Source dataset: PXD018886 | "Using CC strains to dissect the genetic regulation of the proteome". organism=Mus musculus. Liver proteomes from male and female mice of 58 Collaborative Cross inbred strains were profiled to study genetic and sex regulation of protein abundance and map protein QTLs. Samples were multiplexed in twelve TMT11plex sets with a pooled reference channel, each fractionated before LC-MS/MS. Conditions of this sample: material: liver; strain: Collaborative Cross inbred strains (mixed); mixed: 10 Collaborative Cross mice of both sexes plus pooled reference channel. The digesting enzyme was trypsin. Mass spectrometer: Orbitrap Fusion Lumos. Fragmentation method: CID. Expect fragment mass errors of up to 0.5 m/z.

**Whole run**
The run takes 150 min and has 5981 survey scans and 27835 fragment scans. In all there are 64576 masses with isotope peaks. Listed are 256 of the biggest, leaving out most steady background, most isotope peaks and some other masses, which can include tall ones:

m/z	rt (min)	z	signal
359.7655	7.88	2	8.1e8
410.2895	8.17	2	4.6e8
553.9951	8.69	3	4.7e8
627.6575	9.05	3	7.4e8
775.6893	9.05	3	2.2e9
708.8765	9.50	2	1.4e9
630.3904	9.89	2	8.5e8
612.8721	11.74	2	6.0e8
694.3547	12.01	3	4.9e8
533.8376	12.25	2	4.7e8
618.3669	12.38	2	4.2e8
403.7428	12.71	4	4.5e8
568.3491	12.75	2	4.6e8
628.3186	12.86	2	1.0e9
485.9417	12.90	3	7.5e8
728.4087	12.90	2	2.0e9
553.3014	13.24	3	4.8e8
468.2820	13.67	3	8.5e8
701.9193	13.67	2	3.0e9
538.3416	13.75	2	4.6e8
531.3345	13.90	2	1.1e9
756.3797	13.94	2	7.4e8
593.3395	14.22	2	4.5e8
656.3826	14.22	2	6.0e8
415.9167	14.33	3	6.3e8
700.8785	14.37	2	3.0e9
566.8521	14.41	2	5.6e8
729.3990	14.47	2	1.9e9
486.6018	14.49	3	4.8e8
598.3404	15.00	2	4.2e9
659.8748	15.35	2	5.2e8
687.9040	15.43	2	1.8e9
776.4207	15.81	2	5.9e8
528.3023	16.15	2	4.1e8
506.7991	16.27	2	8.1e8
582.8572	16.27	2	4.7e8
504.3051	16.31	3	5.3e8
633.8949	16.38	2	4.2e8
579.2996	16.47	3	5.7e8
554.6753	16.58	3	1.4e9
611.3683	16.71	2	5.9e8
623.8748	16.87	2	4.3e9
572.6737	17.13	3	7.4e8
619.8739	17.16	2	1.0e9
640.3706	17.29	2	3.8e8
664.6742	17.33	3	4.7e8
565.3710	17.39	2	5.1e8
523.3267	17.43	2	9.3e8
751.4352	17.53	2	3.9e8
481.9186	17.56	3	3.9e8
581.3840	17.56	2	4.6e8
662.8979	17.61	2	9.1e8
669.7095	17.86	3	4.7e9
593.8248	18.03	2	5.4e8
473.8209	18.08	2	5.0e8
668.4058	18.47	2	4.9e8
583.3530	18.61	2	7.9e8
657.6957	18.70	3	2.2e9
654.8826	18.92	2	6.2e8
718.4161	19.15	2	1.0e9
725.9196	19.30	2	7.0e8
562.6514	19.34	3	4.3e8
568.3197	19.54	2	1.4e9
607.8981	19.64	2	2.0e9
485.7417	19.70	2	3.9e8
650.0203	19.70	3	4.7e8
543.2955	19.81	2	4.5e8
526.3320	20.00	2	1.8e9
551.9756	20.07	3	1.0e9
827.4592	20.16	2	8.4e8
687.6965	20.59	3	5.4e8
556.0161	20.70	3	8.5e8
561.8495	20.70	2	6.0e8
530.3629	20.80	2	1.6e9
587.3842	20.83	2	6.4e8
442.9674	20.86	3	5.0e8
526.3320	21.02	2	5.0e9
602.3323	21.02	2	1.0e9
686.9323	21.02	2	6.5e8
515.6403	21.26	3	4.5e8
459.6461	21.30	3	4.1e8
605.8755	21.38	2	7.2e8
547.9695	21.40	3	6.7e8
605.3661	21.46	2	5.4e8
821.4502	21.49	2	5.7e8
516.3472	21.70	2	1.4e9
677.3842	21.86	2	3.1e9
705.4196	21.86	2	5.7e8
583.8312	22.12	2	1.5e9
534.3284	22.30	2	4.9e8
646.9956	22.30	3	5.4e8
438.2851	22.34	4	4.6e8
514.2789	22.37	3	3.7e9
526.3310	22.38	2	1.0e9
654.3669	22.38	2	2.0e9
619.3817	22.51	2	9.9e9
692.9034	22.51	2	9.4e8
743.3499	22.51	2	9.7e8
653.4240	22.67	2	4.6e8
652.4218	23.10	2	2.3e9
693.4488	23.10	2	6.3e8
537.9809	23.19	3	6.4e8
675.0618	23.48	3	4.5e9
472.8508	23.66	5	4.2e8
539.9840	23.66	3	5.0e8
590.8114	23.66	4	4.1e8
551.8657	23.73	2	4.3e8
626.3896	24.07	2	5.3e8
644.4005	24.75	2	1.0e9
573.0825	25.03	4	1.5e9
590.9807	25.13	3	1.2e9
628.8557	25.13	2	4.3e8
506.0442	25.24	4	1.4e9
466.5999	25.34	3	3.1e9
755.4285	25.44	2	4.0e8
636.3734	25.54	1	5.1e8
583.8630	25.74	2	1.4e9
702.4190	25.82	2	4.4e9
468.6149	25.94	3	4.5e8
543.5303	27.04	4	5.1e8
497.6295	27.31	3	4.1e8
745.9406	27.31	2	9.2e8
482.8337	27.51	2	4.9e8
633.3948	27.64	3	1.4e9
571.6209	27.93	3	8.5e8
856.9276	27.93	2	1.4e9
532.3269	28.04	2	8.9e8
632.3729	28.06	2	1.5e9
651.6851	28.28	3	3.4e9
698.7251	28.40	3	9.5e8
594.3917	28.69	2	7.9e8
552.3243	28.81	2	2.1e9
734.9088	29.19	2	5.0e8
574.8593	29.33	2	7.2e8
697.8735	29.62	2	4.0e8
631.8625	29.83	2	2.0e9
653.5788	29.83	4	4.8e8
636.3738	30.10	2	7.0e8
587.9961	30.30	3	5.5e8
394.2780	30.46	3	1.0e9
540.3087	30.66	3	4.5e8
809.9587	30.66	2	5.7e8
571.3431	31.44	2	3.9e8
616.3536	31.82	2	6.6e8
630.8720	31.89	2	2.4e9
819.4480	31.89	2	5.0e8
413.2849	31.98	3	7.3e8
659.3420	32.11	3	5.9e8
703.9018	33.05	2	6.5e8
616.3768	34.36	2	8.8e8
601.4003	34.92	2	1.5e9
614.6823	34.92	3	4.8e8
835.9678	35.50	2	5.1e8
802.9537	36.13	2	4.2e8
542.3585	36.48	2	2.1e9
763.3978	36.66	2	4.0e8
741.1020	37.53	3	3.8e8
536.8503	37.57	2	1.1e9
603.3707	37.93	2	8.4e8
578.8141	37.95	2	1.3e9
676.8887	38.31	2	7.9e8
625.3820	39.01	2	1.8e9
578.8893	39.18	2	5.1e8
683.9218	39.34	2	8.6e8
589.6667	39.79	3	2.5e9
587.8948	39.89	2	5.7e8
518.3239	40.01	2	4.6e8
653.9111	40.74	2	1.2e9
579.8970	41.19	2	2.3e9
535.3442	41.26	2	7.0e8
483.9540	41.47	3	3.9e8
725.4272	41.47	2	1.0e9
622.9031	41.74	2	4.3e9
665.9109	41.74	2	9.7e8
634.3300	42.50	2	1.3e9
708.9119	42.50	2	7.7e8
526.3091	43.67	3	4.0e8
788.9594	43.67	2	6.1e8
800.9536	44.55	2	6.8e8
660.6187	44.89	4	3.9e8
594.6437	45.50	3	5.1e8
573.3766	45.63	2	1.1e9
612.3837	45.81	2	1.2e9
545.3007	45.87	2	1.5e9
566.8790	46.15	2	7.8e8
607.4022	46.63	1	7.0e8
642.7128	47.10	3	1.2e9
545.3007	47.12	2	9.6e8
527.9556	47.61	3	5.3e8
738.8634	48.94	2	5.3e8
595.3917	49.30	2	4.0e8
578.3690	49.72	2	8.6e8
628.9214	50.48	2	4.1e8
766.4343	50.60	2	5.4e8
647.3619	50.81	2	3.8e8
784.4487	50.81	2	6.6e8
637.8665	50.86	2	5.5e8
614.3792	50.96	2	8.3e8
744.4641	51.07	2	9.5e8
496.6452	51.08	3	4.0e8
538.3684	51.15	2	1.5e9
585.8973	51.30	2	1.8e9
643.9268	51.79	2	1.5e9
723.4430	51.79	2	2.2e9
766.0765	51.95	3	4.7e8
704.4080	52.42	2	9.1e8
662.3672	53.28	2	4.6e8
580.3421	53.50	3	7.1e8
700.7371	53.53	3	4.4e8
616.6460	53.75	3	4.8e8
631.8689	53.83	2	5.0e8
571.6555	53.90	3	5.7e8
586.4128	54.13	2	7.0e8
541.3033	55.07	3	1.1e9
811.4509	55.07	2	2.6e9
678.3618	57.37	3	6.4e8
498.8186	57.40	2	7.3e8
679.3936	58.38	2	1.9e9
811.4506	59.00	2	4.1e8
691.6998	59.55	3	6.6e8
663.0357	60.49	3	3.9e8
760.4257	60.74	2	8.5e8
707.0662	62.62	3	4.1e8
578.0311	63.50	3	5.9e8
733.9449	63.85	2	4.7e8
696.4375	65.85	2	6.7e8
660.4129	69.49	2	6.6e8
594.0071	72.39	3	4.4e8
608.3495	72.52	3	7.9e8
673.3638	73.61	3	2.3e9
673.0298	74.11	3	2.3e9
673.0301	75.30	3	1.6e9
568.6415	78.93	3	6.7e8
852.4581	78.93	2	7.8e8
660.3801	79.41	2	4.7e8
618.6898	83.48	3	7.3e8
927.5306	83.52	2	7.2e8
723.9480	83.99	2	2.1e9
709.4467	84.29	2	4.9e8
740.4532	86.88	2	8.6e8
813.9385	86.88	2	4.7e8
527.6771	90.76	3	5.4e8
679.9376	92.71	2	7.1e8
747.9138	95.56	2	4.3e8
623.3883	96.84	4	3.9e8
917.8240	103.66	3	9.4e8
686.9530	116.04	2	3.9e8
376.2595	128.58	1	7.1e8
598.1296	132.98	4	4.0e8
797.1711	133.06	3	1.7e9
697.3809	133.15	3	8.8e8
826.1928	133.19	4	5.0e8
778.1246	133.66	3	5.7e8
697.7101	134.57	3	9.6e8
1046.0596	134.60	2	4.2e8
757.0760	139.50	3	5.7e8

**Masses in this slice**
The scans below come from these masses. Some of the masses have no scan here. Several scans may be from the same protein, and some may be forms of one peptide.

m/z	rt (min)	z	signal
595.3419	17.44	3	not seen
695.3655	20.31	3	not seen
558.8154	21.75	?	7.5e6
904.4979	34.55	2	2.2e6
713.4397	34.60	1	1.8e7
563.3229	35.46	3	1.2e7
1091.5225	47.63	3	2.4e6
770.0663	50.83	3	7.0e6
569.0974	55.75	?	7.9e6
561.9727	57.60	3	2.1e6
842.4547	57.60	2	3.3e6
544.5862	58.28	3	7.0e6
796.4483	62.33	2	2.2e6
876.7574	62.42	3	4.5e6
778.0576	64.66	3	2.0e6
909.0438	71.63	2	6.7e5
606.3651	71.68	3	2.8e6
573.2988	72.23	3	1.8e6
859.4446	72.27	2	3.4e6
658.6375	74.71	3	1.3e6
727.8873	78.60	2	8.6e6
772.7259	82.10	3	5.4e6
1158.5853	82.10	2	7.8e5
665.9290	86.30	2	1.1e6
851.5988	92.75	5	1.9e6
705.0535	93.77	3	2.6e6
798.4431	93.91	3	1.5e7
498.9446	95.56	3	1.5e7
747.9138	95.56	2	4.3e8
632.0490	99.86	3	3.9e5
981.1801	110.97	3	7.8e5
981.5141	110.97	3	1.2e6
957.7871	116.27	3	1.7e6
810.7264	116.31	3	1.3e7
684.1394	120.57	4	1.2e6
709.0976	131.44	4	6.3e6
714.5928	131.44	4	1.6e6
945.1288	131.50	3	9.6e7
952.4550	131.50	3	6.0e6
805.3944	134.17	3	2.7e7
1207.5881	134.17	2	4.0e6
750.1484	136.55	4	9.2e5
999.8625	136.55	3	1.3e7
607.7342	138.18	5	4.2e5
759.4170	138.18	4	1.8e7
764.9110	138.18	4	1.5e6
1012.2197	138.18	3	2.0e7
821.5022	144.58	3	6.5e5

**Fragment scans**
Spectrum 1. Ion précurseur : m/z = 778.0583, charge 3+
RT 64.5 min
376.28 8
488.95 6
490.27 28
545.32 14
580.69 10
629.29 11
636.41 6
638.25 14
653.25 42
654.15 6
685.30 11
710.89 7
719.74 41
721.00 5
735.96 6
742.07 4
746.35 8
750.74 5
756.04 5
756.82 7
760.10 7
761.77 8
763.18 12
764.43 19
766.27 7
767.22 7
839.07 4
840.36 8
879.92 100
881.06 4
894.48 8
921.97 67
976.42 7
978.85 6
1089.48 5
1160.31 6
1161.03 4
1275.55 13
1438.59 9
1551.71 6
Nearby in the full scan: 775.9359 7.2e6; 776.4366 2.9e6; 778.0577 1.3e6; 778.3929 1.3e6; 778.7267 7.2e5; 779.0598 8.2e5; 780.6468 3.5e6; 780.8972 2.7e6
Top hit: [TMT6plex]-YEYSM[Oxidation]GLADYLQYNK[TMT6plex]
Match confidence: 99%
From: Platelet-activating factor acetylhydrolase 2, cytoplasmic (Pafah2, Q8VDG7)
Fragment ions:
b13++	921.97
y3+	653.25
b10++	719.74
y2+	490.27
y4-NH3+	764.43
b9++	638.25
b7++	545.32
b9+	1275.55
b3+	685.30
b9-H2O++	629.29
b8++	580.69
b10+	1438.59
b12++	840.36
y1+	376.28
y5+	894.48
b10-H2O++	710.89
b6+	976.42
b11+	1551.71
y3-NH3+	636.41
y3+ iso1	654.15
b14++	978.85
b7+	1089.48

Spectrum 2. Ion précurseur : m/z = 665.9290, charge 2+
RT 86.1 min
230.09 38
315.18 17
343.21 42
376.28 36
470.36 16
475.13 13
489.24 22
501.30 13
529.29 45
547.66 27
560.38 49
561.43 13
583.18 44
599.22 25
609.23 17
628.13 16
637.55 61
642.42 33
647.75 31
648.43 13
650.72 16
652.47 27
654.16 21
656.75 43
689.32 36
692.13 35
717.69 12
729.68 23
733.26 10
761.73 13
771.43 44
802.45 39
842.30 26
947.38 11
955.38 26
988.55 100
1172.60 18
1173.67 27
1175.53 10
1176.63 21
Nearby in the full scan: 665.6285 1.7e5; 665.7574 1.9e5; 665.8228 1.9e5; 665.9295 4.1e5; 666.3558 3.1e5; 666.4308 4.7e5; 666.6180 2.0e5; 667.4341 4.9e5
Top hit: [TMT6plex]-IWLEALK[TMT6plex]
Match confidence: 90%
Alternative assignments: [TMT6plex]-LWLEAIK[TMT6plex], 10%
From: Interferon gamma inducible protein 47 (Ifi47, Q99M59)
Fragment ions under the best match:
y6+	988.55
y3+	560.38
b2+	529.29
b4+	771.43
precursor-H2O++	656.75
b1+	343.21
y5+	802.45
y1+	376.28
y4+	689.32
b3+	642.42
b5+	842.30
y2+	489.24
a1+	315.18
a2+	501.30
y3+ iso1	561.43

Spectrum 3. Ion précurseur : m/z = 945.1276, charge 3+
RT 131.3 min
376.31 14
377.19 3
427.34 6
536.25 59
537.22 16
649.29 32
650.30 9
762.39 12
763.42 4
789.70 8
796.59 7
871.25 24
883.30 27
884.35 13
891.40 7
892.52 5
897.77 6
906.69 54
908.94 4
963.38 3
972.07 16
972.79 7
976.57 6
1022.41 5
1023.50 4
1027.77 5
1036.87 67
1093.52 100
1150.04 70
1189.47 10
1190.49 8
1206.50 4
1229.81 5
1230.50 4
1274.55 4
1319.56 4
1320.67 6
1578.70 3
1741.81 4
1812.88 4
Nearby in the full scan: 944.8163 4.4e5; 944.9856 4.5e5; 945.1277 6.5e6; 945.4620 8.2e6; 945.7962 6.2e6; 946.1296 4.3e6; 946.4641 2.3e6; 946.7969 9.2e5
Top hit: [TMT6plex]-GYGDSSSPPEIEEYAMELLC[Carbamidomethyl]K[TMT6plex]
Match confidence: 99%
From: Bifunctional epoxide hydrolase 2 (Ephx2, P34914)
Fragment ions:
y7+	1093.52
b17++	1036.87
y2+	536.25
b15++	906.69
y3+	649.29
b7+	883.30
b14++	871.25
b16++	972.07
y2+ iso1	537.22
y1+	376.31
b7+ iso1	884.35
y4+	762.39
y3+ iso1	650.30
y5+	891.40
y6+	1022.41
y20++	1274.55
b11+	1319.56
y4+ iso1	763.42
b10+	1206.50
y1+ iso1	377.19

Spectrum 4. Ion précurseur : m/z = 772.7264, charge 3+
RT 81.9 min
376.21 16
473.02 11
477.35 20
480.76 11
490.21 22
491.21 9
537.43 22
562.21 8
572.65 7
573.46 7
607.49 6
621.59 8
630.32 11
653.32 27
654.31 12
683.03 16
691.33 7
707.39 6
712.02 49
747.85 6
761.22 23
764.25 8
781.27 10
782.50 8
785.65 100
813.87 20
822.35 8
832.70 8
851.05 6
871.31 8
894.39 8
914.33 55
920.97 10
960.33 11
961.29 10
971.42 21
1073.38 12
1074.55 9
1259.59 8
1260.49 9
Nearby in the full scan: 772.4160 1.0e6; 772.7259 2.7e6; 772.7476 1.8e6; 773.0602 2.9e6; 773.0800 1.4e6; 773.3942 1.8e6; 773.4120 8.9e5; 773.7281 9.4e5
Compared with scan 1, this peptide measures about 16.00 Da lighter. The peaks in common include scan 1's y1+, y2+, y3+ and y5+. Shifted by that mass, divided by the ion's charge: scan 1's b6+ to 960.33, b7+ to 1073.38, b7++ to 537.43, b8++ to 572.65, b9+ to 1259.59.
Top hit: [TMT6plex]-YEYSMGLADYLQYNK[TMT6plex]
Match confidence: 99%
From: Platelet-activating factor acetylhydrolase 2, cytoplasmic (Pafah2, Q8VDG7)
Fragment ions:
b13++	914.33
b10++	712.02
y3+	653.32
b7++	537.43
y2+	490.21
b14++	971.42
y1+	376.21
b7+	1073.38
y3+ iso1	654.31
b6++	480.76
b6+	960.33
b9++	630.32
y4+	781.27
y2+ iso1	491.21
b7+ iso1	1074.55
y5+	894.39
b9+	1259.59
b8++	572.65
y10++	707.39

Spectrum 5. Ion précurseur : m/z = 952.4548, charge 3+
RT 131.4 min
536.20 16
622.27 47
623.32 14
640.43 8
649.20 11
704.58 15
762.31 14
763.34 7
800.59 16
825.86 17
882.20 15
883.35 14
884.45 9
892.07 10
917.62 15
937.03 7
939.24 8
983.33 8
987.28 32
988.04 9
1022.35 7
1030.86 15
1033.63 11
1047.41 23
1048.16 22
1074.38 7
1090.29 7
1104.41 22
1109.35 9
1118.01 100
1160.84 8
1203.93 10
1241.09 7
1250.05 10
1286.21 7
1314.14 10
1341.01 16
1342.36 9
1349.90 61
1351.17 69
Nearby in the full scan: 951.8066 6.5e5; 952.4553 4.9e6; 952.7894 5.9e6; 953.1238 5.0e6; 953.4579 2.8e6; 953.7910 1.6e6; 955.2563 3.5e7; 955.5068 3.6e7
Compared with scan 3, this peptide measures about 21.98 Da heavier. Shared peaks include scan 3's y2+, y3+, y4+ and y6+. Shifted by that mass, divided by the ion's charge: that scan's b14++ to 882.20, b15++ to 917.62, b16++ to 983.33, b17++ to 1047.41.
Top hit: [TMT6plex]-GYGDSSSPPEIEEYAMELLC[Carbamidomethyl]K[TMT6plex] with a sodium ion in place of a proton (+21.982 Da); the site is not settled
Match confidence: 90%
From: Bifunctional epoxide hydrolase 2 (Ephx2, P34914)
Fragment ions:
y17++	1118.01
b4+	622.27
y14++	987.28
b17++	1047.41
b18++	1104.41
y11++	825.86
b13++	800.59
y2+	536.20
b14++	882.20
y15++	1030.86
y9++	704.58
b15++	917.62
y4+	762.31
b4+ iso1	623.32
y3+	649.20
y19++	1203.93
b19++	1160.84
b16++	983.33
y4+ iso1	763.34
y16++	1074.38
y6+	1022.35

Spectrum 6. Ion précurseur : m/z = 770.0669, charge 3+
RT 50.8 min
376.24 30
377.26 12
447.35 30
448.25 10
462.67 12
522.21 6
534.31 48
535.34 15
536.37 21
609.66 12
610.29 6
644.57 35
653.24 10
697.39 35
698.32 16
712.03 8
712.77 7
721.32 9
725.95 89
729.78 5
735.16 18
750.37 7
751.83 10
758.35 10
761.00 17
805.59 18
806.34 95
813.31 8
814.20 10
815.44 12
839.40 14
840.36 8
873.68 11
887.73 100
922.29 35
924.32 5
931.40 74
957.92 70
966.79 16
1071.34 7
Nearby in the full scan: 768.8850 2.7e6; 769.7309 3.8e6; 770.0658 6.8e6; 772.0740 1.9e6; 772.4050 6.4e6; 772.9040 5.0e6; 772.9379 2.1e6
Top hit: [TMT6plex]-GGHSQDLFFSYAAYSAK[TMT6plex] as its M+1 isotope
Match confidence: 99%
From: N-acetylated alpha-linked acidic dipeptidase-like 2 (Naaladl2, A0A0N4SUJ3)
Fragment ions:
b14++	887.73
y12++ or b13++	806.34
b11-H2O++	725.95
b15++	931.40
b16-H2O++ or b16-NH3++	957.92
y3+	534.31
y4+	697.39
y1+	376.24
y2+	447.35
b8++ or y8-H2O++	536.37
b11++	735.16
b16++	966.79
y4+ iso1	698.32
y3+ iso1	535.34
y6+	839.40
b9++ or y9-H2O++	609.66
b7++	462.67
y2+ iso1	448.25
b10++	653.24
y6+ iso1	840.36
y5-H2O+	750.37
b7+	924.32

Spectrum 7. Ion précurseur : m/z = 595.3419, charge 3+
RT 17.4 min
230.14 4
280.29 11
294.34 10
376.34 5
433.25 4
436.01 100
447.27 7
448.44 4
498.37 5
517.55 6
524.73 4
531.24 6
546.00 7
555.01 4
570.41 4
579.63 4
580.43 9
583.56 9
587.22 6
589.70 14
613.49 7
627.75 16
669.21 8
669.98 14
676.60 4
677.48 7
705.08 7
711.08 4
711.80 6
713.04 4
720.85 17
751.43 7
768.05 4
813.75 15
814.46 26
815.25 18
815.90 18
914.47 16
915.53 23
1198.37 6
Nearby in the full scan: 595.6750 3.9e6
Top hit: [TMT6plex]-K[TMT6plex]PADYGYVSLGR
Match confidence: 99%
From: CCAAT/enhancer-binding protein beta (Cebpb, P28033)
Fragment ions:
b4++	436.01
b9++	720.85
b7++	627.75
y8+	914.47
precursor-H2O+++	589.70
b1++	294.34
b6++	546.00
y7+	751.43
b5++	517.55
y5+	531.24
y7++	376.34
b10-H2O++	768.05

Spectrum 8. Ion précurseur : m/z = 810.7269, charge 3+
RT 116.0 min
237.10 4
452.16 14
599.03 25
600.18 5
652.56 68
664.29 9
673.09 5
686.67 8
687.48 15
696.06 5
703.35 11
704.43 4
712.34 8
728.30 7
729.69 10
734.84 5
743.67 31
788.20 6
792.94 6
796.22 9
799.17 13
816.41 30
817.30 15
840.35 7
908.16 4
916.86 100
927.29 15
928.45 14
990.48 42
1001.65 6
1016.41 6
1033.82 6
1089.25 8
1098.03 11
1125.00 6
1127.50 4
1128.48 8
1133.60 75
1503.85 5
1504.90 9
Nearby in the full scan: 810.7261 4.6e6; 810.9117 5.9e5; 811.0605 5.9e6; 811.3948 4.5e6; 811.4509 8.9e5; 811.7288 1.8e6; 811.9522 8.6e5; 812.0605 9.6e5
Top hit: [TMT6plex]-AC[Carbamidomethyl]GANLPENFSISQIFSQAM[Oxidation]
Match confidence: 90%
From: Bifunctional epoxide hydrolase 2 (Ephx2, P34914)
Fragment ions:
b15++	916.86
b10++	652.56
b16++	990.48
b12-H2O++	743.67
b6+	816.41
y5+	599.03
y8+	927.29
b6+ iso1	817.30
y4+	452.16
b18++	1098.03
b5+	703.35
b13++	796.22
y6+	712.34
a9+	1128.48
y7+	840.35
b17++	1033.82
b12+	1503.85
y5+ iso1	600.18
b11++	696.06
y10+	1127.50
y2+	237.10
b5+ iso1	704.43

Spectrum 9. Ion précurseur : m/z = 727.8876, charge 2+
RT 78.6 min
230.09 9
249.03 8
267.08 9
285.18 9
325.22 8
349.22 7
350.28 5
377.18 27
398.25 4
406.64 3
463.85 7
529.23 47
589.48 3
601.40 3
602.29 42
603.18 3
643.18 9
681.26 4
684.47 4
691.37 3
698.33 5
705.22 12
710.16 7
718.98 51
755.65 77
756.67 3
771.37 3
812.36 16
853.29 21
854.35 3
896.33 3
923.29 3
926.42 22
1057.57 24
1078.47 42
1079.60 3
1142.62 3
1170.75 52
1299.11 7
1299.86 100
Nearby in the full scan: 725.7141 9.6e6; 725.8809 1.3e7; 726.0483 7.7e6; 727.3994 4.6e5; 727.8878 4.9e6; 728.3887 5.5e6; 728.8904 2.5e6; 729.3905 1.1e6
Top hit: [TMT6plex]-FPQPLNMLEH
Match confidence: 99%
From: Neutral alpha-glucosidase AB (Ganab, Q8BHN3)
Fragment ions:
b9+	1299.86
b8+	1170.75
precursor-H2O++	718.98
y4+	529.23
y9+	1078.47
b3+	602.29
b1+	377.18
b7+	1057.57
b6+	926.42
y7+	853.29
b5+	812.36
y2-H2O+	267.08
y2+	285.18
y5+	643.18
a1+	349.22
y3+	398.25
b4-H2O+	681.26
a8+	1142.62
y9+ iso1	1079.60
y7+ iso1	854.35
b3+ iso1	603.18

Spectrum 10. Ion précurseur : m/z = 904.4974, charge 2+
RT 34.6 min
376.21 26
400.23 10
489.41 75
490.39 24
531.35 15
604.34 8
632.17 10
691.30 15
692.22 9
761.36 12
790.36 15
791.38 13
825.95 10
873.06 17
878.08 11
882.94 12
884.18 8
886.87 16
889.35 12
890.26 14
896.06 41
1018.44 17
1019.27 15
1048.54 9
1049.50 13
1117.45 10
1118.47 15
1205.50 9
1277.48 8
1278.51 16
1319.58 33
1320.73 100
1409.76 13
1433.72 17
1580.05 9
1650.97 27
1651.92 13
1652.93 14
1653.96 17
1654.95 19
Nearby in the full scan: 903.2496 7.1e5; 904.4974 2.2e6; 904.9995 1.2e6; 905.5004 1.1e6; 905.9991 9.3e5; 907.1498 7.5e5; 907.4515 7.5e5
Top hit: [TMT6plex]-GLMTQEEVSDIK[TMT6plex]
Match confidence: 99%
From: 2-oxoadipate dehydrogenase complex component E1 (Dhtkd1, A2ATU0)
Fragment ions:
y2+	489.41
b10+	1319.58
y1+	376.21
y2+ iso1	490.39
b7+	1018.44
b3+	531.35
y5+	790.36
y4+	691.30
y11++	761.36
b6+	889.35
b2+	400.23
b4+	632.17
b8+	1117.45
y7+	1048.54
y4+ iso1	692.22
y9+	1277.48

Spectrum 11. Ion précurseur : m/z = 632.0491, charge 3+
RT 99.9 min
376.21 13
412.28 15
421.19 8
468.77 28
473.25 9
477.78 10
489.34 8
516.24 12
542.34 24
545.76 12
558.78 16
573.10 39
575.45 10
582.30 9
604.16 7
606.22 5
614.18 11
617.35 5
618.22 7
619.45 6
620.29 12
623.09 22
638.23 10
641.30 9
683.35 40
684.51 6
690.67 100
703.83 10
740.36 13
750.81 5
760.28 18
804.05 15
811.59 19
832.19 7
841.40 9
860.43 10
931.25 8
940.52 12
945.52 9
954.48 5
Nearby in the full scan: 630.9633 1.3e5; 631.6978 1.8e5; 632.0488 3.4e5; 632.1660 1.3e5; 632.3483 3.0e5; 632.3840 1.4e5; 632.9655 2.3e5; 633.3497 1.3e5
Top hit: [TMT6plex]-QALVVTLEQPANLLR
Match confidence: 99%
From: Eukaryotic translation initiation factor 4 gamma 1 (Eif4g1, Q6NZJ6)
Fragment ions:
b11++	690.67
y6+	683.35
b7-H2O++	468.77
b3+ or b8++	542.34
y7+	811.59
b2-NH3+	412.28
b13++	804.05
b5+	740.36
y8+	940.52
b7++	477.78
b14++	860.43
b6+	841.40
b4+	641.30
y6+ iso1	684.51
b9++	606.22
b7+	954.48

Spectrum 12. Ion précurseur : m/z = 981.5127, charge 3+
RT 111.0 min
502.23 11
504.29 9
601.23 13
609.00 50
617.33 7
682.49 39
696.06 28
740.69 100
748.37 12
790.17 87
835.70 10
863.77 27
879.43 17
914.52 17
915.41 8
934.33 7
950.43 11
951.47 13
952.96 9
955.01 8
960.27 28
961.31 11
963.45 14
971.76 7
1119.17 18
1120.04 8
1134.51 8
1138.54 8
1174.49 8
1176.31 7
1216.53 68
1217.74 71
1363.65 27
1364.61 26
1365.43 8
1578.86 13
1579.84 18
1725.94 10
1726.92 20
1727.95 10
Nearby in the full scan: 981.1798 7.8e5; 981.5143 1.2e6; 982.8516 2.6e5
Top hit: [TMT6plex]-GVGM[Oxidation]GMTVPVSFAVFPNEDGSLQK[TMT6plex] as its M+1 isotope
Match confidence: 50%
Alternative assignments: [TMT6plex]-GVGMGM[Oxidation]TVPVSFAVFPNEDGSLQK[TMT6plex] as its M+1 isotope, 40%
From: Heme-binding protein 1 (Hebp1, A0A140T8J4)
Fragment ions under the best match:
b13++	740.69
b14++	790.17
y9+	1216.53
y9++	609.00
y10++	682.49
b12-H2O++	696.06
b17-H2O++ or b8-H2O+	960.27
y10+	1363.65
b15++	863.77
y10+ iso1	1364.61
b7+	879.43
b14+	1578.86
a8+	950.43
b15+	1725.94
y2+	504.29
b10+	1174.49
y3+	617.33
y15++	934.33

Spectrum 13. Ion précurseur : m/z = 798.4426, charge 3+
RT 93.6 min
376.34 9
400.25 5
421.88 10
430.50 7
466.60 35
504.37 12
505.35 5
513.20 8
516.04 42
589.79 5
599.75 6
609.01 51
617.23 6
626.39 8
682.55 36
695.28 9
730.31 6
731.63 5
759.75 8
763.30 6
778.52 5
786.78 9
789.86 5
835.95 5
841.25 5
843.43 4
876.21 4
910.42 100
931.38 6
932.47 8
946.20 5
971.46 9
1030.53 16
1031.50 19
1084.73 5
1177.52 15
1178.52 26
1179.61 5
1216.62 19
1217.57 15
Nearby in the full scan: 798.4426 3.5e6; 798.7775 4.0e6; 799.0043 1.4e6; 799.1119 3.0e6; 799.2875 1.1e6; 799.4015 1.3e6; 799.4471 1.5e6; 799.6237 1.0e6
Top hit: [TMT6plex]-TVPVSFAVFPNEDGSLQK[TMT6plex]
Match confidence: 99%
From: Heme-binding protein 1 (Hebp1, A0A140T8J4)
Fragment ions:
y9++	609.01
b8++	516.04
y10++	682.55
b7++	466.60
y9+	1216.62
b8+	1030.53
b9+	1177.52
y9+ iso1	1217.57
y2+	504.37
b11++ or b5-H2O+	695.28
y1+	376.34
b12++	759.75
b4+	626.39
y3+	617.23
b7+	931.38
y13++	841.25
y2+ iso1	505.35

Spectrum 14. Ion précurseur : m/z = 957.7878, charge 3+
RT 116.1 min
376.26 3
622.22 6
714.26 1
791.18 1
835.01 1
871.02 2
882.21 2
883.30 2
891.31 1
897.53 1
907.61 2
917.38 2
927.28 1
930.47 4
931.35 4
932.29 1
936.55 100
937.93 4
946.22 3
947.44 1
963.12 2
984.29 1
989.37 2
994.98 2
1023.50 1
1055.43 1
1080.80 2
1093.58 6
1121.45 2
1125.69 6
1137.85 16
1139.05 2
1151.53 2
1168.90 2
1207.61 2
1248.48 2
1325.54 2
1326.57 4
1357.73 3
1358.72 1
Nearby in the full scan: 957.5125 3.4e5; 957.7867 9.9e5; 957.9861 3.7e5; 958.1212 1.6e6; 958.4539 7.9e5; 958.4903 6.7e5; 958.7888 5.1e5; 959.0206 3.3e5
Top hit: [TMT6plex]-GYGDSSSPPEIEEYAM[Oxidation]ELLC[Carbamidomethyl]K[TMT6plex] + a sodium ion in place of a proton (+21.982 Da) (site open)
Match confidence: 40%
From: Bifunctional epoxide hydrolase 2 (Ephx2, P34914), if the peptide is right
Fragment ions:
y17++	1125.69
b4+	622.22
y13++	946.22
y1+	376.26
b15++	917.38
b14++	882.21

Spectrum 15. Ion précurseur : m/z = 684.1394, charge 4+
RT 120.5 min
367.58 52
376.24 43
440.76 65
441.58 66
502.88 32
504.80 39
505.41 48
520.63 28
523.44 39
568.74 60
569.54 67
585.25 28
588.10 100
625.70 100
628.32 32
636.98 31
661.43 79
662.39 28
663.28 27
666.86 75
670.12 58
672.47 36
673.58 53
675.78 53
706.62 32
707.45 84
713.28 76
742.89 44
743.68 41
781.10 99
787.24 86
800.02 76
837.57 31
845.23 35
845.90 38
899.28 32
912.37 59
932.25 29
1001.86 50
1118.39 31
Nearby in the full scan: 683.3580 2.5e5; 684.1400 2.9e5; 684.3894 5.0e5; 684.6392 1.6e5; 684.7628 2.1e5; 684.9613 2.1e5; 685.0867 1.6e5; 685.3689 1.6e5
Top hit: [TMT6plex]-ITTEEEIEFYIQQFK[TMT6plex]K[TMT6plex]
Match confidence: 99%
From: Bifunctional epoxide hydrolase 2 (Ephx2, P34914)
Fragment ions:
b8++	588.10
b9++	661.43
b10++	742.89
y1+	376.24
y9++	845.23
b6+	932.25
y8+++	520.63

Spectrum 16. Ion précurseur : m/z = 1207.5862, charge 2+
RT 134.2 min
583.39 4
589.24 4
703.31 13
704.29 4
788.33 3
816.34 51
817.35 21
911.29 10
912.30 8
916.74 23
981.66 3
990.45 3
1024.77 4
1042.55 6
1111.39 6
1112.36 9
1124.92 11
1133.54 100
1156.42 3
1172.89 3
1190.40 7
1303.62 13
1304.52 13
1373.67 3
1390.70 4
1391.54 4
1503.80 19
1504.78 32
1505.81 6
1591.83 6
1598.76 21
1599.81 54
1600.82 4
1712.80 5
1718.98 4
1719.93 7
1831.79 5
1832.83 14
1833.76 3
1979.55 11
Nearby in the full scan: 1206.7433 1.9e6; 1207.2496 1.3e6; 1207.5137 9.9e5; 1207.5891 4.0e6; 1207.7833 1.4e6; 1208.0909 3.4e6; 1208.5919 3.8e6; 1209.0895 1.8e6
Compared with scan 8, the neutral mass is about 16.00 Da lighter. Shared peaks include that scan's b5+, b6+ and b12+. Shifted by that mass: that scan's y5+ to 583.39, y8+ to 911.29, y10+ to 1111.39.
Top hit: [TMT6plex]-AC[Carbamidomethyl]GANLPENFSISQIFSQAM
Match confidence: 99%
From: Bifunctional epoxide hydrolase 2 (Ephx2, P34914)
Fragment ions:
b6+	816.34
y14+	1598.76
b6+ iso1	817.35
b12+	1503.80
b10+ iso1	1304.52
b5+	703.31
b10+	1303.62
y8+	911.29
b8+	1042.55
y10+	1111.39
b15+	1831.79
y5+	583.39
b11+	1390.70
b5+ iso1	704.29
b4+	589.24
b11+ iso1	1391.54
b14+	1718.98
a6+	788.33
b11-NH3+	1373.67
b9+	1156.42

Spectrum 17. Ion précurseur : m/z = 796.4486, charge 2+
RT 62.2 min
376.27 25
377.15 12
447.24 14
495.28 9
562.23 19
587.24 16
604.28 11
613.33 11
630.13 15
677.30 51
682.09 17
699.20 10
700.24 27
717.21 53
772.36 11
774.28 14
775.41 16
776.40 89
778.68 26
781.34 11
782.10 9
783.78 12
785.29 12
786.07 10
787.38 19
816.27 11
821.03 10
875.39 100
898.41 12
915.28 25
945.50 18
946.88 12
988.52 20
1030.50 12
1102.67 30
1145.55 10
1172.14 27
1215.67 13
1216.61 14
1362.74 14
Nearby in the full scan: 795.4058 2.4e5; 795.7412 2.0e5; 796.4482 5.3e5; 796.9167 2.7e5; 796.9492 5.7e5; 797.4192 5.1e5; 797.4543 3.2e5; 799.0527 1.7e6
Top hit: TQFLNIVVDDAK[TMT6plex]
Match confidence: 99%
From: Interferon gamma inducible protein 47 (Ifi47, Q99M59)
Fragment ions:
y6+	875.39
y5+	776.40
b6+	717.21
y4+	677.30
y8+	1102.67
b6-NH3+	700.24
y1+	376.27
y7+	988.52
y3+	562.23
precursor-H2O++	787.38
y10++	682.09
b5-NH3+	587.24
y10+	1362.74
b11+	1216.61
y2+	447.24
y9+	1215.67
b3+	377.15
b8-NH3+	898.41
b9+	1030.50
b7+	816.27
b5+	604.28
b10+	1145.55
y7++	495.28

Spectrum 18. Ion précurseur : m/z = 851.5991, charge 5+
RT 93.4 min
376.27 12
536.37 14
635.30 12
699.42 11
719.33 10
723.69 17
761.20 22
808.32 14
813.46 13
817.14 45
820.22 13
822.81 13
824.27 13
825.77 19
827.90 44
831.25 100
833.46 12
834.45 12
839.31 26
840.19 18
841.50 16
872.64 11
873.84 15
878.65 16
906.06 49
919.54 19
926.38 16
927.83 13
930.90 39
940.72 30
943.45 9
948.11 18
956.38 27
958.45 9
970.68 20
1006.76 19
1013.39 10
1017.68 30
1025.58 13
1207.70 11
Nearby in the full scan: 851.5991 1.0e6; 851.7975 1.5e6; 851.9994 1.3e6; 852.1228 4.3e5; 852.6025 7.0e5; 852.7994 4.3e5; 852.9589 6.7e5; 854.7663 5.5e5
Top hit: unassigned

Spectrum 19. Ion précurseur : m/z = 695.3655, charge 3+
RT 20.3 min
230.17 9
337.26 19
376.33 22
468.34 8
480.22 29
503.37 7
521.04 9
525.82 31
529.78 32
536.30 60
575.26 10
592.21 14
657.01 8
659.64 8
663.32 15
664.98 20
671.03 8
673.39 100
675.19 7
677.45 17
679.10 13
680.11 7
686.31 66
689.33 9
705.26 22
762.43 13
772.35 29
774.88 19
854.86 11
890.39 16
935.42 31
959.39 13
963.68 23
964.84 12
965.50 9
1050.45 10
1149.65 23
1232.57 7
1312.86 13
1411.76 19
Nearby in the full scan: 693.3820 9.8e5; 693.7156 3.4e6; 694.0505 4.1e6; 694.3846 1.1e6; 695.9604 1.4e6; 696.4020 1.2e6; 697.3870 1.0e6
Top hit: [TMT6plex]-YQALGQC[Carbamidomethyl]VYVHC[Carbamidomethyl]K[TMT6plex]
Match confidence: 99%
From: Phosphatidylglycerophosphatase and protein-tyrosine phosphatase 1 (Ptpmt1, Q66GT5)
Fragment ions:
y3+	673.39
y2+	536.30
b7++	525.82
y5+	935.42
y4+	772.35
b8+	1149.65
y1+	376.33
b4+	705.26
y3++	337.26
b11++	774.88
b10+	1411.76
a4+	677.45
b6+	890.39
b3+	592.21
b9+	1312.86
b5+	762.43
b12++	854.86
b8++ or b3-NH3+	575.26
b7+	1050.45
b2+	521.04
precursor-H2O+++	689.33
b9++	657.01
y5++	468.34
b2-H2O+	503.37

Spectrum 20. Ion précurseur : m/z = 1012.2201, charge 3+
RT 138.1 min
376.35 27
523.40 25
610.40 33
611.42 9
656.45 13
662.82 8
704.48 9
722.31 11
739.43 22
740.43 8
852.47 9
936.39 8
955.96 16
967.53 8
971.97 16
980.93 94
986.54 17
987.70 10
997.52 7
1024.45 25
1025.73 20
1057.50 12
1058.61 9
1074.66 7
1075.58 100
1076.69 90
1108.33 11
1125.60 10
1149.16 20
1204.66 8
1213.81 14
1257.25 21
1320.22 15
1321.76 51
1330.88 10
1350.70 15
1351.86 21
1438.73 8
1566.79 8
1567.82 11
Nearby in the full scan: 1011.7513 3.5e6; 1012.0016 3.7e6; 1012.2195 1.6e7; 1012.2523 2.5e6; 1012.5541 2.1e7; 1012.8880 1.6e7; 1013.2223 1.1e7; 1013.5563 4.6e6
Top hit: [TMT6plex]-LTLVC[Carbamidomethyl]STAPGPLELDLTGDLESFK[TMT6plex]
Match confidence: 90%
From: Rho GDP-dissociation inhibitor 1 (Arhgdia, Q99PT1)
Fragment ions:
b8+	1075.58
y16++	980.93
y3+	610.40
y1+	376.35
y2+	523.40
y7+	1024.45
y4+	739.43
b18-H2O++	1025.73
b7-H2O+	986.54
b16++	955.96
b4+	656.45
y4-NH3+	722.31
y8+	1125.60
b7-H2O+ iso1	987.70
y3+ iso1	611.42
y5+	852.47
y6+	967.53
y4+ iso1	740.43

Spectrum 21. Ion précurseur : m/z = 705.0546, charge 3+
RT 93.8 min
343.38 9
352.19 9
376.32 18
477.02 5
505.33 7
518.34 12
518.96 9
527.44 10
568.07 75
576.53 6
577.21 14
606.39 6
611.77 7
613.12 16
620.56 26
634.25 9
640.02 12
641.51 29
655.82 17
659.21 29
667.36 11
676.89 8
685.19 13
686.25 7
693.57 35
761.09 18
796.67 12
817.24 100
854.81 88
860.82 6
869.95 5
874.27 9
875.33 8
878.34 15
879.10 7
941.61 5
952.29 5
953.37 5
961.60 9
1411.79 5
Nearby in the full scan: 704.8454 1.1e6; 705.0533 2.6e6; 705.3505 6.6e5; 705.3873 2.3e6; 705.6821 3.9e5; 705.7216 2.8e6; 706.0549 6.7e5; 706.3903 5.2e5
Top hit: [TMT6plex]-TLMMFVTVSGNPTEK[TMT6plex]
Match confidence: 99%
From: LRP chaperone MESD (Mesd, Q9ERE7)
Fragment ions:
y5+	817.24
b8-H2O++	568.07
b9++	620.56
y12-H2O++	761.09
y1+	376.32
b8++	577.21
b10-H2O++	640.02
b7-H2O++	518.34
b7++	527.44
y4++	352.19
y6+	874.27
y7+	961.60
y2+	505.33
y3+	606.39
b6+	952.29

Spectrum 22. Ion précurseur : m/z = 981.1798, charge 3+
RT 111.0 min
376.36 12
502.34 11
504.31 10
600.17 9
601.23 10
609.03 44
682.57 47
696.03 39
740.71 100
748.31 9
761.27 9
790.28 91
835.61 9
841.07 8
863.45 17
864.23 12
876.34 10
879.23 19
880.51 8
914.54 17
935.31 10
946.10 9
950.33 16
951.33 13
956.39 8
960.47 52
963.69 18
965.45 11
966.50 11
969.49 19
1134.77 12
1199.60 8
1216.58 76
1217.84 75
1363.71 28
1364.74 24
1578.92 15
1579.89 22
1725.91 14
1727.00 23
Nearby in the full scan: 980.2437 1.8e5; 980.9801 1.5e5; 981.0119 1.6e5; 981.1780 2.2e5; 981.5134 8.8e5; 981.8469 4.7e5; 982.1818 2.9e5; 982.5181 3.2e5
Top hit: [TMT6plex]-GVGM[Oxidation]GMTVPVSFAVFPNEDGSLQK[TMT6plex]
Match confidence: 50%
Alternative assignments: [TMT6plex]-GVGMGM[Oxidation]TVPVSFAVFPNEDGSLQK[TMT6plex], 40%
From: Heme-binding protein 1 (Hebp1, A0A140T8J4)
Fragment ions under the best match:
b13++	740.71
b14++	790.28
y9+	1216.58
b8-H2O+ or b17-H2O++	960.47
y10++	682.57
y9++	609.03
b12-H2O++	696.03
y10+	1363.71
y10+ iso1	1364.74
b17++	969.49
b7+	879.23
b15++	863.45
b14+	1578.92
b15+	1725.91
y1+	376.36
y6+	876.34
y2+	504.31
y5+ or b6-NH3+	761.27
y9-NH3+	1199.60
y13++	841.07

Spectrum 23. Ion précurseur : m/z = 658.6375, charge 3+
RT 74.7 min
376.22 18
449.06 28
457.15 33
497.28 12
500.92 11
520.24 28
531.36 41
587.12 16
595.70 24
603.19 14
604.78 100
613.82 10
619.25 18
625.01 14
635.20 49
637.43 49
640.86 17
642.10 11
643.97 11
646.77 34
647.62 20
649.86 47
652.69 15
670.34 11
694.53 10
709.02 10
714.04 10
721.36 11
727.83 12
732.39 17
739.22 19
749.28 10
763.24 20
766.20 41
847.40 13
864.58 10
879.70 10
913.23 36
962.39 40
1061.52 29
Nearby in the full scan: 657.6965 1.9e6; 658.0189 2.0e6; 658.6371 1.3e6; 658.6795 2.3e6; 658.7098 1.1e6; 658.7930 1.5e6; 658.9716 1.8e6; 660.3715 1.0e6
Top hit: [TMT6plex]-IEFLDDVM[Oxidation]MDAC[Carbamidomethyl]NR
Match confidence: 99%
From: Probable D-lactate dehydrogenase, mitochondrial (Ldhd, Q7TNG8)
Fragment ions:
b8++	604.78
y5+	635.20
y6+	766.20
b7++	531.36
b6+	962.39
y7+	913.23
y7++	457.15
b7+	1061.52
y3+	449.06
y4+	520.24
b8-H2O++	595.70
b11++	763.24
b3+	619.25
b4+	732.39
precursor-H2O+++	652.69
b5+	847.40
b10++	727.83
b9++	670.34

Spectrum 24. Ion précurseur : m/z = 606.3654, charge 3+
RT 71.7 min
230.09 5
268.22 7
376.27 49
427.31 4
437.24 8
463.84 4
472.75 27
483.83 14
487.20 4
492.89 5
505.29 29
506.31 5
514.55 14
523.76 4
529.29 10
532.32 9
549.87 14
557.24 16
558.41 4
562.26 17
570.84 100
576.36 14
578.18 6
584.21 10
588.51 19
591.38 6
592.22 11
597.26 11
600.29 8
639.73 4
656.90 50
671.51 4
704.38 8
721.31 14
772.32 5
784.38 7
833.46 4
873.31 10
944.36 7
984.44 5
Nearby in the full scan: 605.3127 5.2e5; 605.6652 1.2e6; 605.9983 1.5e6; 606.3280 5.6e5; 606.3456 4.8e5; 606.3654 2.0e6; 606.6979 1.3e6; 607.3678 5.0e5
Top hit: [TMT6plex]-ALGISISLEQAEK[TMT6plex]
Match confidence: 99%
From: Mitochondrial adenyl nucleotide antiporter SLC25A23 (Slc25a23, Q6GQS1)
Fragment ions:
b11++	656.90
y1+	376.27
y2+	505.29
b9++	557.24
y3+	576.36
b8-H2O++	483.83
b12++	721.31
y4+	704.38
precursor-H2O+++	600.29
b6+	784.38
b8++	492.89
y2+ iso1	506.31
b7-H2O++	427.31
y2-H2O+	487.20
b5+	671.51
y5+	833.46

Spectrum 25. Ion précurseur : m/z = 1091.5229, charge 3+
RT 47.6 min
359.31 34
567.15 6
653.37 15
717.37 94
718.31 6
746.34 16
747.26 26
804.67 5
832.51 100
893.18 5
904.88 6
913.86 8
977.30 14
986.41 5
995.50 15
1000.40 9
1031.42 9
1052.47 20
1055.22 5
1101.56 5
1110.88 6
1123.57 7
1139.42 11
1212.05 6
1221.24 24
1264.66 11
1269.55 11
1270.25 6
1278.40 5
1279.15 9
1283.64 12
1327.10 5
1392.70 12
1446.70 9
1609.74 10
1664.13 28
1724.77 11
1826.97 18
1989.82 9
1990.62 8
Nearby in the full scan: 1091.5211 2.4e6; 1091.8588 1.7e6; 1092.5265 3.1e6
Top hit: [TMT6plex]-TTLEGTPATYQGDVYYC[Carbamidomethyl]AGYDPPM[Oxidation]K[TMT6plex]
Match confidence: 98%
From: Heme-binding protein 1 (Hebp1, A0A140T8J4)
Fragment ions:
y4+	717.37
y4++	359.31
y19++ or b20++	1221.24
y7+	1052.47
b15+	1826.97
y6+	995.50
b11+	1392.70
y9+	1283.64
b10+	1264.66
b19++	1139.42
b21-H2O++	1269.55
y11+	1609.74
y10+	1446.70
b15++	913.86
y8+	1123.57
b18++	1110.88
b15-H2O++	904.88
y4+ iso1	718.31
b9+	1101.56
b16-H2O++	986.41
b21++	1278.40
b22++	1327.10

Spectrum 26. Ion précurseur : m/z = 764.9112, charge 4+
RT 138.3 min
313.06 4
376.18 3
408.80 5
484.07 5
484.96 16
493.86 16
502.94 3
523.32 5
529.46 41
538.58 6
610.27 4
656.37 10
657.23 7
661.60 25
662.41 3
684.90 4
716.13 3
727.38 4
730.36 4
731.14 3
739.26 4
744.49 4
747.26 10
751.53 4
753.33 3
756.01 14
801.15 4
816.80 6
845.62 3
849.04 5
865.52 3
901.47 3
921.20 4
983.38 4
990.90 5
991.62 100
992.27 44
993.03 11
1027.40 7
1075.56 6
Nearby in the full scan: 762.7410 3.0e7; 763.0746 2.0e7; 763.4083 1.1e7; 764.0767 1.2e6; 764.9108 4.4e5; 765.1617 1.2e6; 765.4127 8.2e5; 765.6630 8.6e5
Top hit: [TMT6plex]-LTLVC[Carbamidomethyl]STAPGPLELDLTGDLESFK[TMT6plex] with a sodium ion in place of a proton (+21.982 Da) (unlocalised)
Match confidence: 40%
From: Rho GDP-dissociation inhibitor 1 (Arhgdia, Q99PT1), if the peptide is right
Fragment ions:
y16++	991.62
a3+	529.46
b7-H2O++	493.86
b4+	656.37
b8+	1075.56
y2+	523.32
y3+	610.27
y4+	739.26
y1+	376.18

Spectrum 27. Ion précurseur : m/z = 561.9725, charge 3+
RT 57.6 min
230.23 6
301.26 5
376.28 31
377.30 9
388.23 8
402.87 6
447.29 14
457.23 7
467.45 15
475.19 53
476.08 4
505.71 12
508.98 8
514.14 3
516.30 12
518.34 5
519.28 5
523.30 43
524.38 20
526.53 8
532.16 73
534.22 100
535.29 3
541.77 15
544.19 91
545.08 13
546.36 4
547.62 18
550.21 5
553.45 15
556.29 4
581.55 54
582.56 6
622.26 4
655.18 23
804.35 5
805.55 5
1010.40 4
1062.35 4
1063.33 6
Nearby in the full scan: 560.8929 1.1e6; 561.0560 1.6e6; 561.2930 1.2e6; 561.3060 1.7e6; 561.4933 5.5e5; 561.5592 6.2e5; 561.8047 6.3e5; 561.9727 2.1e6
Top hit: [TMT6plex]-TC[Carbamidomethyl]EALEEVFK[TMT6plex]
Match confidence: 90%
From: Protein phosphatase 1 regulatory subunit 37 (Ppp1r37, Q8BKR5)
Fragment ions:
b7++	532.16
b8++	581.55
y2+	523.30
y1+	376.28
b9++	655.18
y2+ iso1	524.38
b6++	467.45
y1+ iso1	377.30
b5++	402.87
b5+	804.35
b7+	1062.35
y3+	622.26
precursor-H2O+++	556.29

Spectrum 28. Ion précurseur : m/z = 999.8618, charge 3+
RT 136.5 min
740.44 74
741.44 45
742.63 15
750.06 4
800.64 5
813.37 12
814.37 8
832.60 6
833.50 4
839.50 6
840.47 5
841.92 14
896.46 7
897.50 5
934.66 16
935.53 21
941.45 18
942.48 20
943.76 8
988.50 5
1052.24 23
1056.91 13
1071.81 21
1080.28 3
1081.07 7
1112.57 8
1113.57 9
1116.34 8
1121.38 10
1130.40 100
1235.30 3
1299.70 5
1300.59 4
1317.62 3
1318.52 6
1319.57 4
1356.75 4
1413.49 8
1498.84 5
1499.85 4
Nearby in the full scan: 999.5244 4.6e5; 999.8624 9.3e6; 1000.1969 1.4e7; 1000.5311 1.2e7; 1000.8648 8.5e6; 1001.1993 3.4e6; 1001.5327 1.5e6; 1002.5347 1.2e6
Top hit: [TMT6plex]-WQGLVQPEAC[Carbamidomethyl]VTTWDTGVPLELLR
Match confidence: 90%
From: 2-oxoadipate dehydrogenase complex component E1 (Dhtkd1, A2ATU0)
Fragment ions:
y6+	740.44
y6+ iso1	741.44
b6+	941.45
b14-H2O++	934.66
b5+	813.37
y10+	1112.57
b14++	943.76
b5+ iso1	814.37
y8+	896.46
y7+	839.50
y14++	800.64

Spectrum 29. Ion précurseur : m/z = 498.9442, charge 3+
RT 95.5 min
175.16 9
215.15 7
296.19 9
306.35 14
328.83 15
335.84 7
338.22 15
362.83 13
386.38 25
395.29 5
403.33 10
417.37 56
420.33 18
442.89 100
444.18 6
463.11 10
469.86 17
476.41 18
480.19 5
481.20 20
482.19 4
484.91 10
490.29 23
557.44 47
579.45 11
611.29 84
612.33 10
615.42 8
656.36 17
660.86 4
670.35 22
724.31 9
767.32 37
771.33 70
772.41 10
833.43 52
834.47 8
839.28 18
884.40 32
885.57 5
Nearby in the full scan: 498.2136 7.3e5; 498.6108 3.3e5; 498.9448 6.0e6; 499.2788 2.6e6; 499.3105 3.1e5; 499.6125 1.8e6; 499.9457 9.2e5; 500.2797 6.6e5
Top hit: [TMT6plex]-DVIVDLLC[Carbamidomethyl]YR
Match confidence: 99%
From: 2-oxoadipate dehydrogenase complex component E1 (Dhtkd1, A2ATU0)
Fragment ions:
b6++	442.89
y4+	611.29
b5+	771.33
b3+	557.44
b6+	884.40
b5++	386.38
b7-H2O++	490.29
y3-NH3+	481.20
y6+	839.28
y6++	420.33
b4+	656.36
y7++	469.86
y2+	338.22
b4++	328.83
y4++	306.35
y5++	362.83
b8++	579.45
y4+ iso1	612.33
b5+ iso1	772.41
y5+	724.31
y1+	175.16
b2+	444.18
b6+ iso1	885.57
y3-H2O+	480.19
b9++	660.86
y3-NH3+ iso1	482.19

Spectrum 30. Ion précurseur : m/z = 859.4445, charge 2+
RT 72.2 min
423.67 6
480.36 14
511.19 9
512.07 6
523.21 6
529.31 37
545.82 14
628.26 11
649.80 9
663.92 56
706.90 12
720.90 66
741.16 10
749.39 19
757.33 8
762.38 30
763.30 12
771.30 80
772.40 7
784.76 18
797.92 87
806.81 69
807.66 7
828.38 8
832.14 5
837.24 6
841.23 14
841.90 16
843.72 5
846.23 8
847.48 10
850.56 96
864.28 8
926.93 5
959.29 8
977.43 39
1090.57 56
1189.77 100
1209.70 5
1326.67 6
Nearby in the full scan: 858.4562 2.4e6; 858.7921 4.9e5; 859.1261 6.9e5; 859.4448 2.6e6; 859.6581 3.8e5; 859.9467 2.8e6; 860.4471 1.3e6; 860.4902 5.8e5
Top hit: [TMT6plex]-DMGMVTILVHNTAS
Match confidence: 99%
From: Bifunctional epoxide hydrolase 2 (Ephx2, P34914)
Fragment ions:
b9+	1189.77
precursor-H2O++	850.56
b12++	771.30
b13++	806.81
b11++	720.90
b10++ or b4+	663.92
b8+	1090.57
b7+	977.43
y5+	529.31
y6+	628.26
y7+	741.16
y5-H2O+	511.19
b7-H2O+	959.29
b6-H2O+	846.23
b6+	864.28
b10+	1326.67

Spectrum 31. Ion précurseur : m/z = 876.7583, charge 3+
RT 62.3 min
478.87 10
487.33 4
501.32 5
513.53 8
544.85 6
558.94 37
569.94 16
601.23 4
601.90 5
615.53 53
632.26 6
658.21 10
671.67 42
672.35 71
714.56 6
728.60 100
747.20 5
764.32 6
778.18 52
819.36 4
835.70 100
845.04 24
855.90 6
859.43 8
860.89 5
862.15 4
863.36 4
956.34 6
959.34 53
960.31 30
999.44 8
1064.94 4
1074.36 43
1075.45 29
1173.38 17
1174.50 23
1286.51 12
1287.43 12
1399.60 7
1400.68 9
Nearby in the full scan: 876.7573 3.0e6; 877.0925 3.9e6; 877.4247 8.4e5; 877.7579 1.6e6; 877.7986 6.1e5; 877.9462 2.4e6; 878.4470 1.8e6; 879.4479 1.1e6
Top hit: [TMT6plex]-VGDGNFHC[Carbamidomethyl]ILLVDPDDAEEQR
Match confidence: 99%
From: Probable D-lactate dehydrogenase, mitochondrial (Ldhd, Q7TNG8)
Fragment ions:
b13++	835.70
b11++	728.60
b9++	615.53
y8+	959.34
b12++	778.18
y9+	1074.36
b10++	671.67
b8++	558.94
y8+ iso1	960.31
y9+ iso1	1075.45
y10+	1173.38
y11+	1286.51
b7++	478.87
b16++	999.44
y12+	1399.60
y5+	632.26
b7+	956.34
y6+	747.20
b3+	501.32
y7+	862.15
b6+	819.36
y18++	1064.94

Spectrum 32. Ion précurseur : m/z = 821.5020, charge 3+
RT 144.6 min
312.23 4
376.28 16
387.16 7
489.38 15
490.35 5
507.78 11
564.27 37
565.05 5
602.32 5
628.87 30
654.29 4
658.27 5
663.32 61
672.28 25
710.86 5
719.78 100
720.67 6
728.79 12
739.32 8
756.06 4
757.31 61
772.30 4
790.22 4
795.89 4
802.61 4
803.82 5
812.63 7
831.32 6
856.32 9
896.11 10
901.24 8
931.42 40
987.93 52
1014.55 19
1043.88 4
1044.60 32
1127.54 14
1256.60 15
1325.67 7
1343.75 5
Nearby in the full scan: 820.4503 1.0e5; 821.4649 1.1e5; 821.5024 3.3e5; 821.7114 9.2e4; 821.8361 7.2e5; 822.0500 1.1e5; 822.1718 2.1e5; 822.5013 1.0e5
Top hit: [TMT6plex]-LAEALEPELPLALAEAILK[TMT6plex]
Match confidence: 90%
From: Protein adenylyltransferase SelO, mitochondrial (Selenoo, Q9DBC0)
Fragment ions:
b17++	987.93
b16++	931.42
b18++	1044.60
y1+	376.28
y2+	489.38
b6+	856.32
b14++	831.32
y3+	602.32
y2+ iso1	490.35
y5+	802.61

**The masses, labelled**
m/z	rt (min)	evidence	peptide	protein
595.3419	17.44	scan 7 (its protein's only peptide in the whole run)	[TMT6plex]-K[TMT6plex]PADYGYVSLGR	Cebpb (rests on one peptide)
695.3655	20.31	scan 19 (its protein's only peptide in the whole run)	[TMT6plex]-YQALGQC[Carbamidomethyl]VYVHC[Carbamidomethyl]K[TMT6plex]	Ptpmt1 (rests on one peptide)
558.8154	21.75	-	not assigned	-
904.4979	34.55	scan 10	[TMT6plex]-GLMTQEEVSDIK[TMT6plex]	Dhtkd1
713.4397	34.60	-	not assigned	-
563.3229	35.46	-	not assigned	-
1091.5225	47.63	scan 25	[TMT6plex]-TTLEGTPATYQGDVYYC[Carbamidomethyl]AGYDPPM[Oxidation]K[TMT6plex]	Hebp1
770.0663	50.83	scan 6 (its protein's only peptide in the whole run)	[TMT6plex]-GGHSQDLFFSYAAYSAK[TMT6plex] as its M+1 isotope	Naaladl2 (rests on one peptide)
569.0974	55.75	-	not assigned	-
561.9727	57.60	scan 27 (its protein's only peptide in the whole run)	[TMT6plex]-TC[Carbamidomethyl]EALEEVFK[TMT6plex]	Ppp1r37 (rests on one peptide)
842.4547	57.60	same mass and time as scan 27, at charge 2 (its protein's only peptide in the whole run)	[TMT6plex]-TC[Carbamidomethyl]EALEEVFK[TMT6plex]	Ppp1r37 (rests on one peptide)
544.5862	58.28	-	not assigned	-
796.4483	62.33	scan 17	TQFLNIVVDDAK[TMT6plex]	Ifi47
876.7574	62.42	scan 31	[TMT6plex]-VGDGNFHC[Carbamidomethyl]ILLVDPDDAEEQR	Ldhd
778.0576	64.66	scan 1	[TMT6plex]-YEYSM[Oxidation]GLADYLQYNK[TMT6plex]	Pafah2
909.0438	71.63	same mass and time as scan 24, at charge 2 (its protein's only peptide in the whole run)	[TMT6plex]-ALGISISLEQAEK[TMT6plex]	Slc25a23 (rests on one peptide)
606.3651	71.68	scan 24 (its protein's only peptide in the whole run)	[TMT6plex]-ALGISISLEQAEK[TMT6plex]	Slc25a23 (rests on one peptide)
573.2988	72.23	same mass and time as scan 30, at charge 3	[TMT6plex]-DMGMVTILVHNTAS	Ephx2
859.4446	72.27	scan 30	[TMT6plex]-DMGMVTILVHNTAS	Ephx2
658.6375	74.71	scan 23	[TMT6plex]-IEFLDDVM[Oxidation]MDAC[Carbamidomethyl]NR	Ldhd
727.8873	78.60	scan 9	[TMT6plex]-FPQPLNMLEH	Ganab
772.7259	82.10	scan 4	[TMT6plex]-YEYSMGLADYLQYNK[TMT6plex]	Pafah2
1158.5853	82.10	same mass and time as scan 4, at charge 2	[TMT6plex]-YEYSMGLADYLQYNK[TMT6plex]	Pafah2
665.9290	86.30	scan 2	[TMT6plex]-IWLEALK[TMT6plex]	Ifi47
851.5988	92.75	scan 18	not assigned	-
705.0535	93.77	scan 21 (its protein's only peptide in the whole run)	[TMT6plex]-TLMMFVTVSGNPTEK[TMT6plex]	Mesd (rests on one peptide)
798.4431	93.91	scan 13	[TMT6plex]-TVPVSFAVFPNEDGSLQK[TMT6plex]	Hebp1
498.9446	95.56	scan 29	[TMT6plex]-DVIVDLLC[Carbamidomethyl]YR	Dhtkd1
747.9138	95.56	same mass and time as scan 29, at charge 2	[TMT6plex]-DVIVDLLC[Carbamidomethyl]YR	Dhtkd1
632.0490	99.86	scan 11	[TMT6plex]-QALVVTLEQPANLLR	Eif4g1
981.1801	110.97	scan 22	[TMT6plex]-GVGM[Oxidation]GMTVPVSFAVFPNEDGSLQK[TMT6plex] (site uncertain)	Hebp1
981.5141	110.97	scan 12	[TMT6plex]-GVGM[Oxidation]GMTVPVSFAVFPNEDGSLQK[TMT6plex] as its M+1 isotope (site uncertain)	Hebp1
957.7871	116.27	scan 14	[TMT6plex]-GYGDSSSPPEIEEYAM[Oxidation]ELLC[Carbamidomethyl]K[TMT6plex] and a sodium ion in place of a proton (+21.982 Da), position not fixed by the fragments (only a guess)	Ephx2, if the peptide is right
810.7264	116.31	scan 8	[TMT6plex]-AC[Carbamidomethyl]GANLPENFSISQIFSQAM[Oxidation]	Ephx2
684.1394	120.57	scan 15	[TMT6plex]-ITTEEEIEFYIQQFK[TMT6plex]K[TMT6plex]	Ephx2
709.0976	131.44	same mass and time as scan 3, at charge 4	[TMT6plex]-GYGDSSSPPEIEEYAMELLC[Carbamidomethyl]K[TMT6plex]	Ephx2
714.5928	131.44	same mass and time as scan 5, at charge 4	[TMT6plex]-GYGDSSSPPEIEEYAMELLC[Carbamidomethyl]K[TMT6plex] with a sodium ion in place of a proton (+21.982 Da); the site is not settled	Ephx2
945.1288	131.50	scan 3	[TMT6plex]-GYGDSSSPPEIEEYAMELLC[Carbamidomethyl]K[TMT6plex]	Ephx2
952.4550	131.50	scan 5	[TMT6plex]-GYGDSSSPPEIEEYAMELLC[Carbamidomethyl]K[TMT6plex], carrying a sodium ion in place of a proton (+21.982 Da) at an undetermined site	Ephx2
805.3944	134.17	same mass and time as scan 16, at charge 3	[TMT6plex]-AC[Carbamidomethyl]GANLPENFSISQIFSQAM	Ephx2
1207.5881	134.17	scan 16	[TMT6plex]-AC[Carbamidomethyl]GANLPENFSISQIFSQAM	Ephx2
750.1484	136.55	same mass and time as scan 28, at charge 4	[TMT6plex]-WQGLVQPEAC[Carbamidomethyl]VTTWDTGVPLELLR	Dhtkd1
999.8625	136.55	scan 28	[TMT6plex]-WQGLVQPEAC[Carbamidomethyl]VTTWDTGVPLELLR	Dhtkd1
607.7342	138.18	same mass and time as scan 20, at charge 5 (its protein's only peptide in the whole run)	[TMT6plex]-LTLVC[Carbamidomethyl]STAPGPLELDLTGDLESFK[TMT6plex]	Arhgdia (rests on one peptide)
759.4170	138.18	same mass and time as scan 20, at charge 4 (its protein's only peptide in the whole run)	[TMT6plex]-LTLVC[Carbamidomethyl]STAPGPLELDLTGDLESFK[TMT6plex]	Arhgdia (rests on one peptide)
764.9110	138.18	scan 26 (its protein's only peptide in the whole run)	[TMT6plex]-LTLVC[Carbamidomethyl]STAPGPLELDLTGDLESFK[TMT6plex], carrying a sodium ion in place of a proton (+21.982 Da) at an undetermined site (only a guess)	Arhgdia, if the peptide is right (rests on one peptide)
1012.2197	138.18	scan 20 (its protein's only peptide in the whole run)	[TMT6plex]-LTLVC[Carbamidomethyl]STAPGPLELDLTGDLESFK[TMT6plex]	Arhgdia (rests on one peptide)
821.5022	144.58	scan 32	[TMT6plex]-LAEALEPELPLALAEAILK[TMT6plex]	Selenoo

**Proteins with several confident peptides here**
- Scans 2 and 17: 2 peptides of Interferon gamma inducible protein 47 (Ifi47, Q99M59). These scans cover residues 287-293 and 397-408 of its 420 residues.
- Scans 3, 5, 8, 15, 16 and 30: 4 peptides of Bifunctional epoxide hydrolase 2 (Ephx2, P34914). These scans cover residues 77-96, 195-208, 293-313 and 440-455 of its 554 residues. Scan 14 may belong here too.
- Scans 10, 28 and 29: 3 peptides of 2-oxoadipate dehydrogenase complex component E1 (Dhtkd1, A2ATU0). These scans cover residues 423-432, 471-482 and 510-533 of its 921 residues.
- Scans 12, 13, 22 and 25: 3 peptides of Heme-binding protein 1 (Hebp1, A0A140T8J4). These scans cover residues 73-96 and 153-177 of its 190 residues.
- Scans 23 and 31: 2 peptides of Probable D-lactate dehydrogenase, mitochondrial (Ldhd, Q7TNG8). These scans cover residues 276-289 and 399-419 of its 484 residues.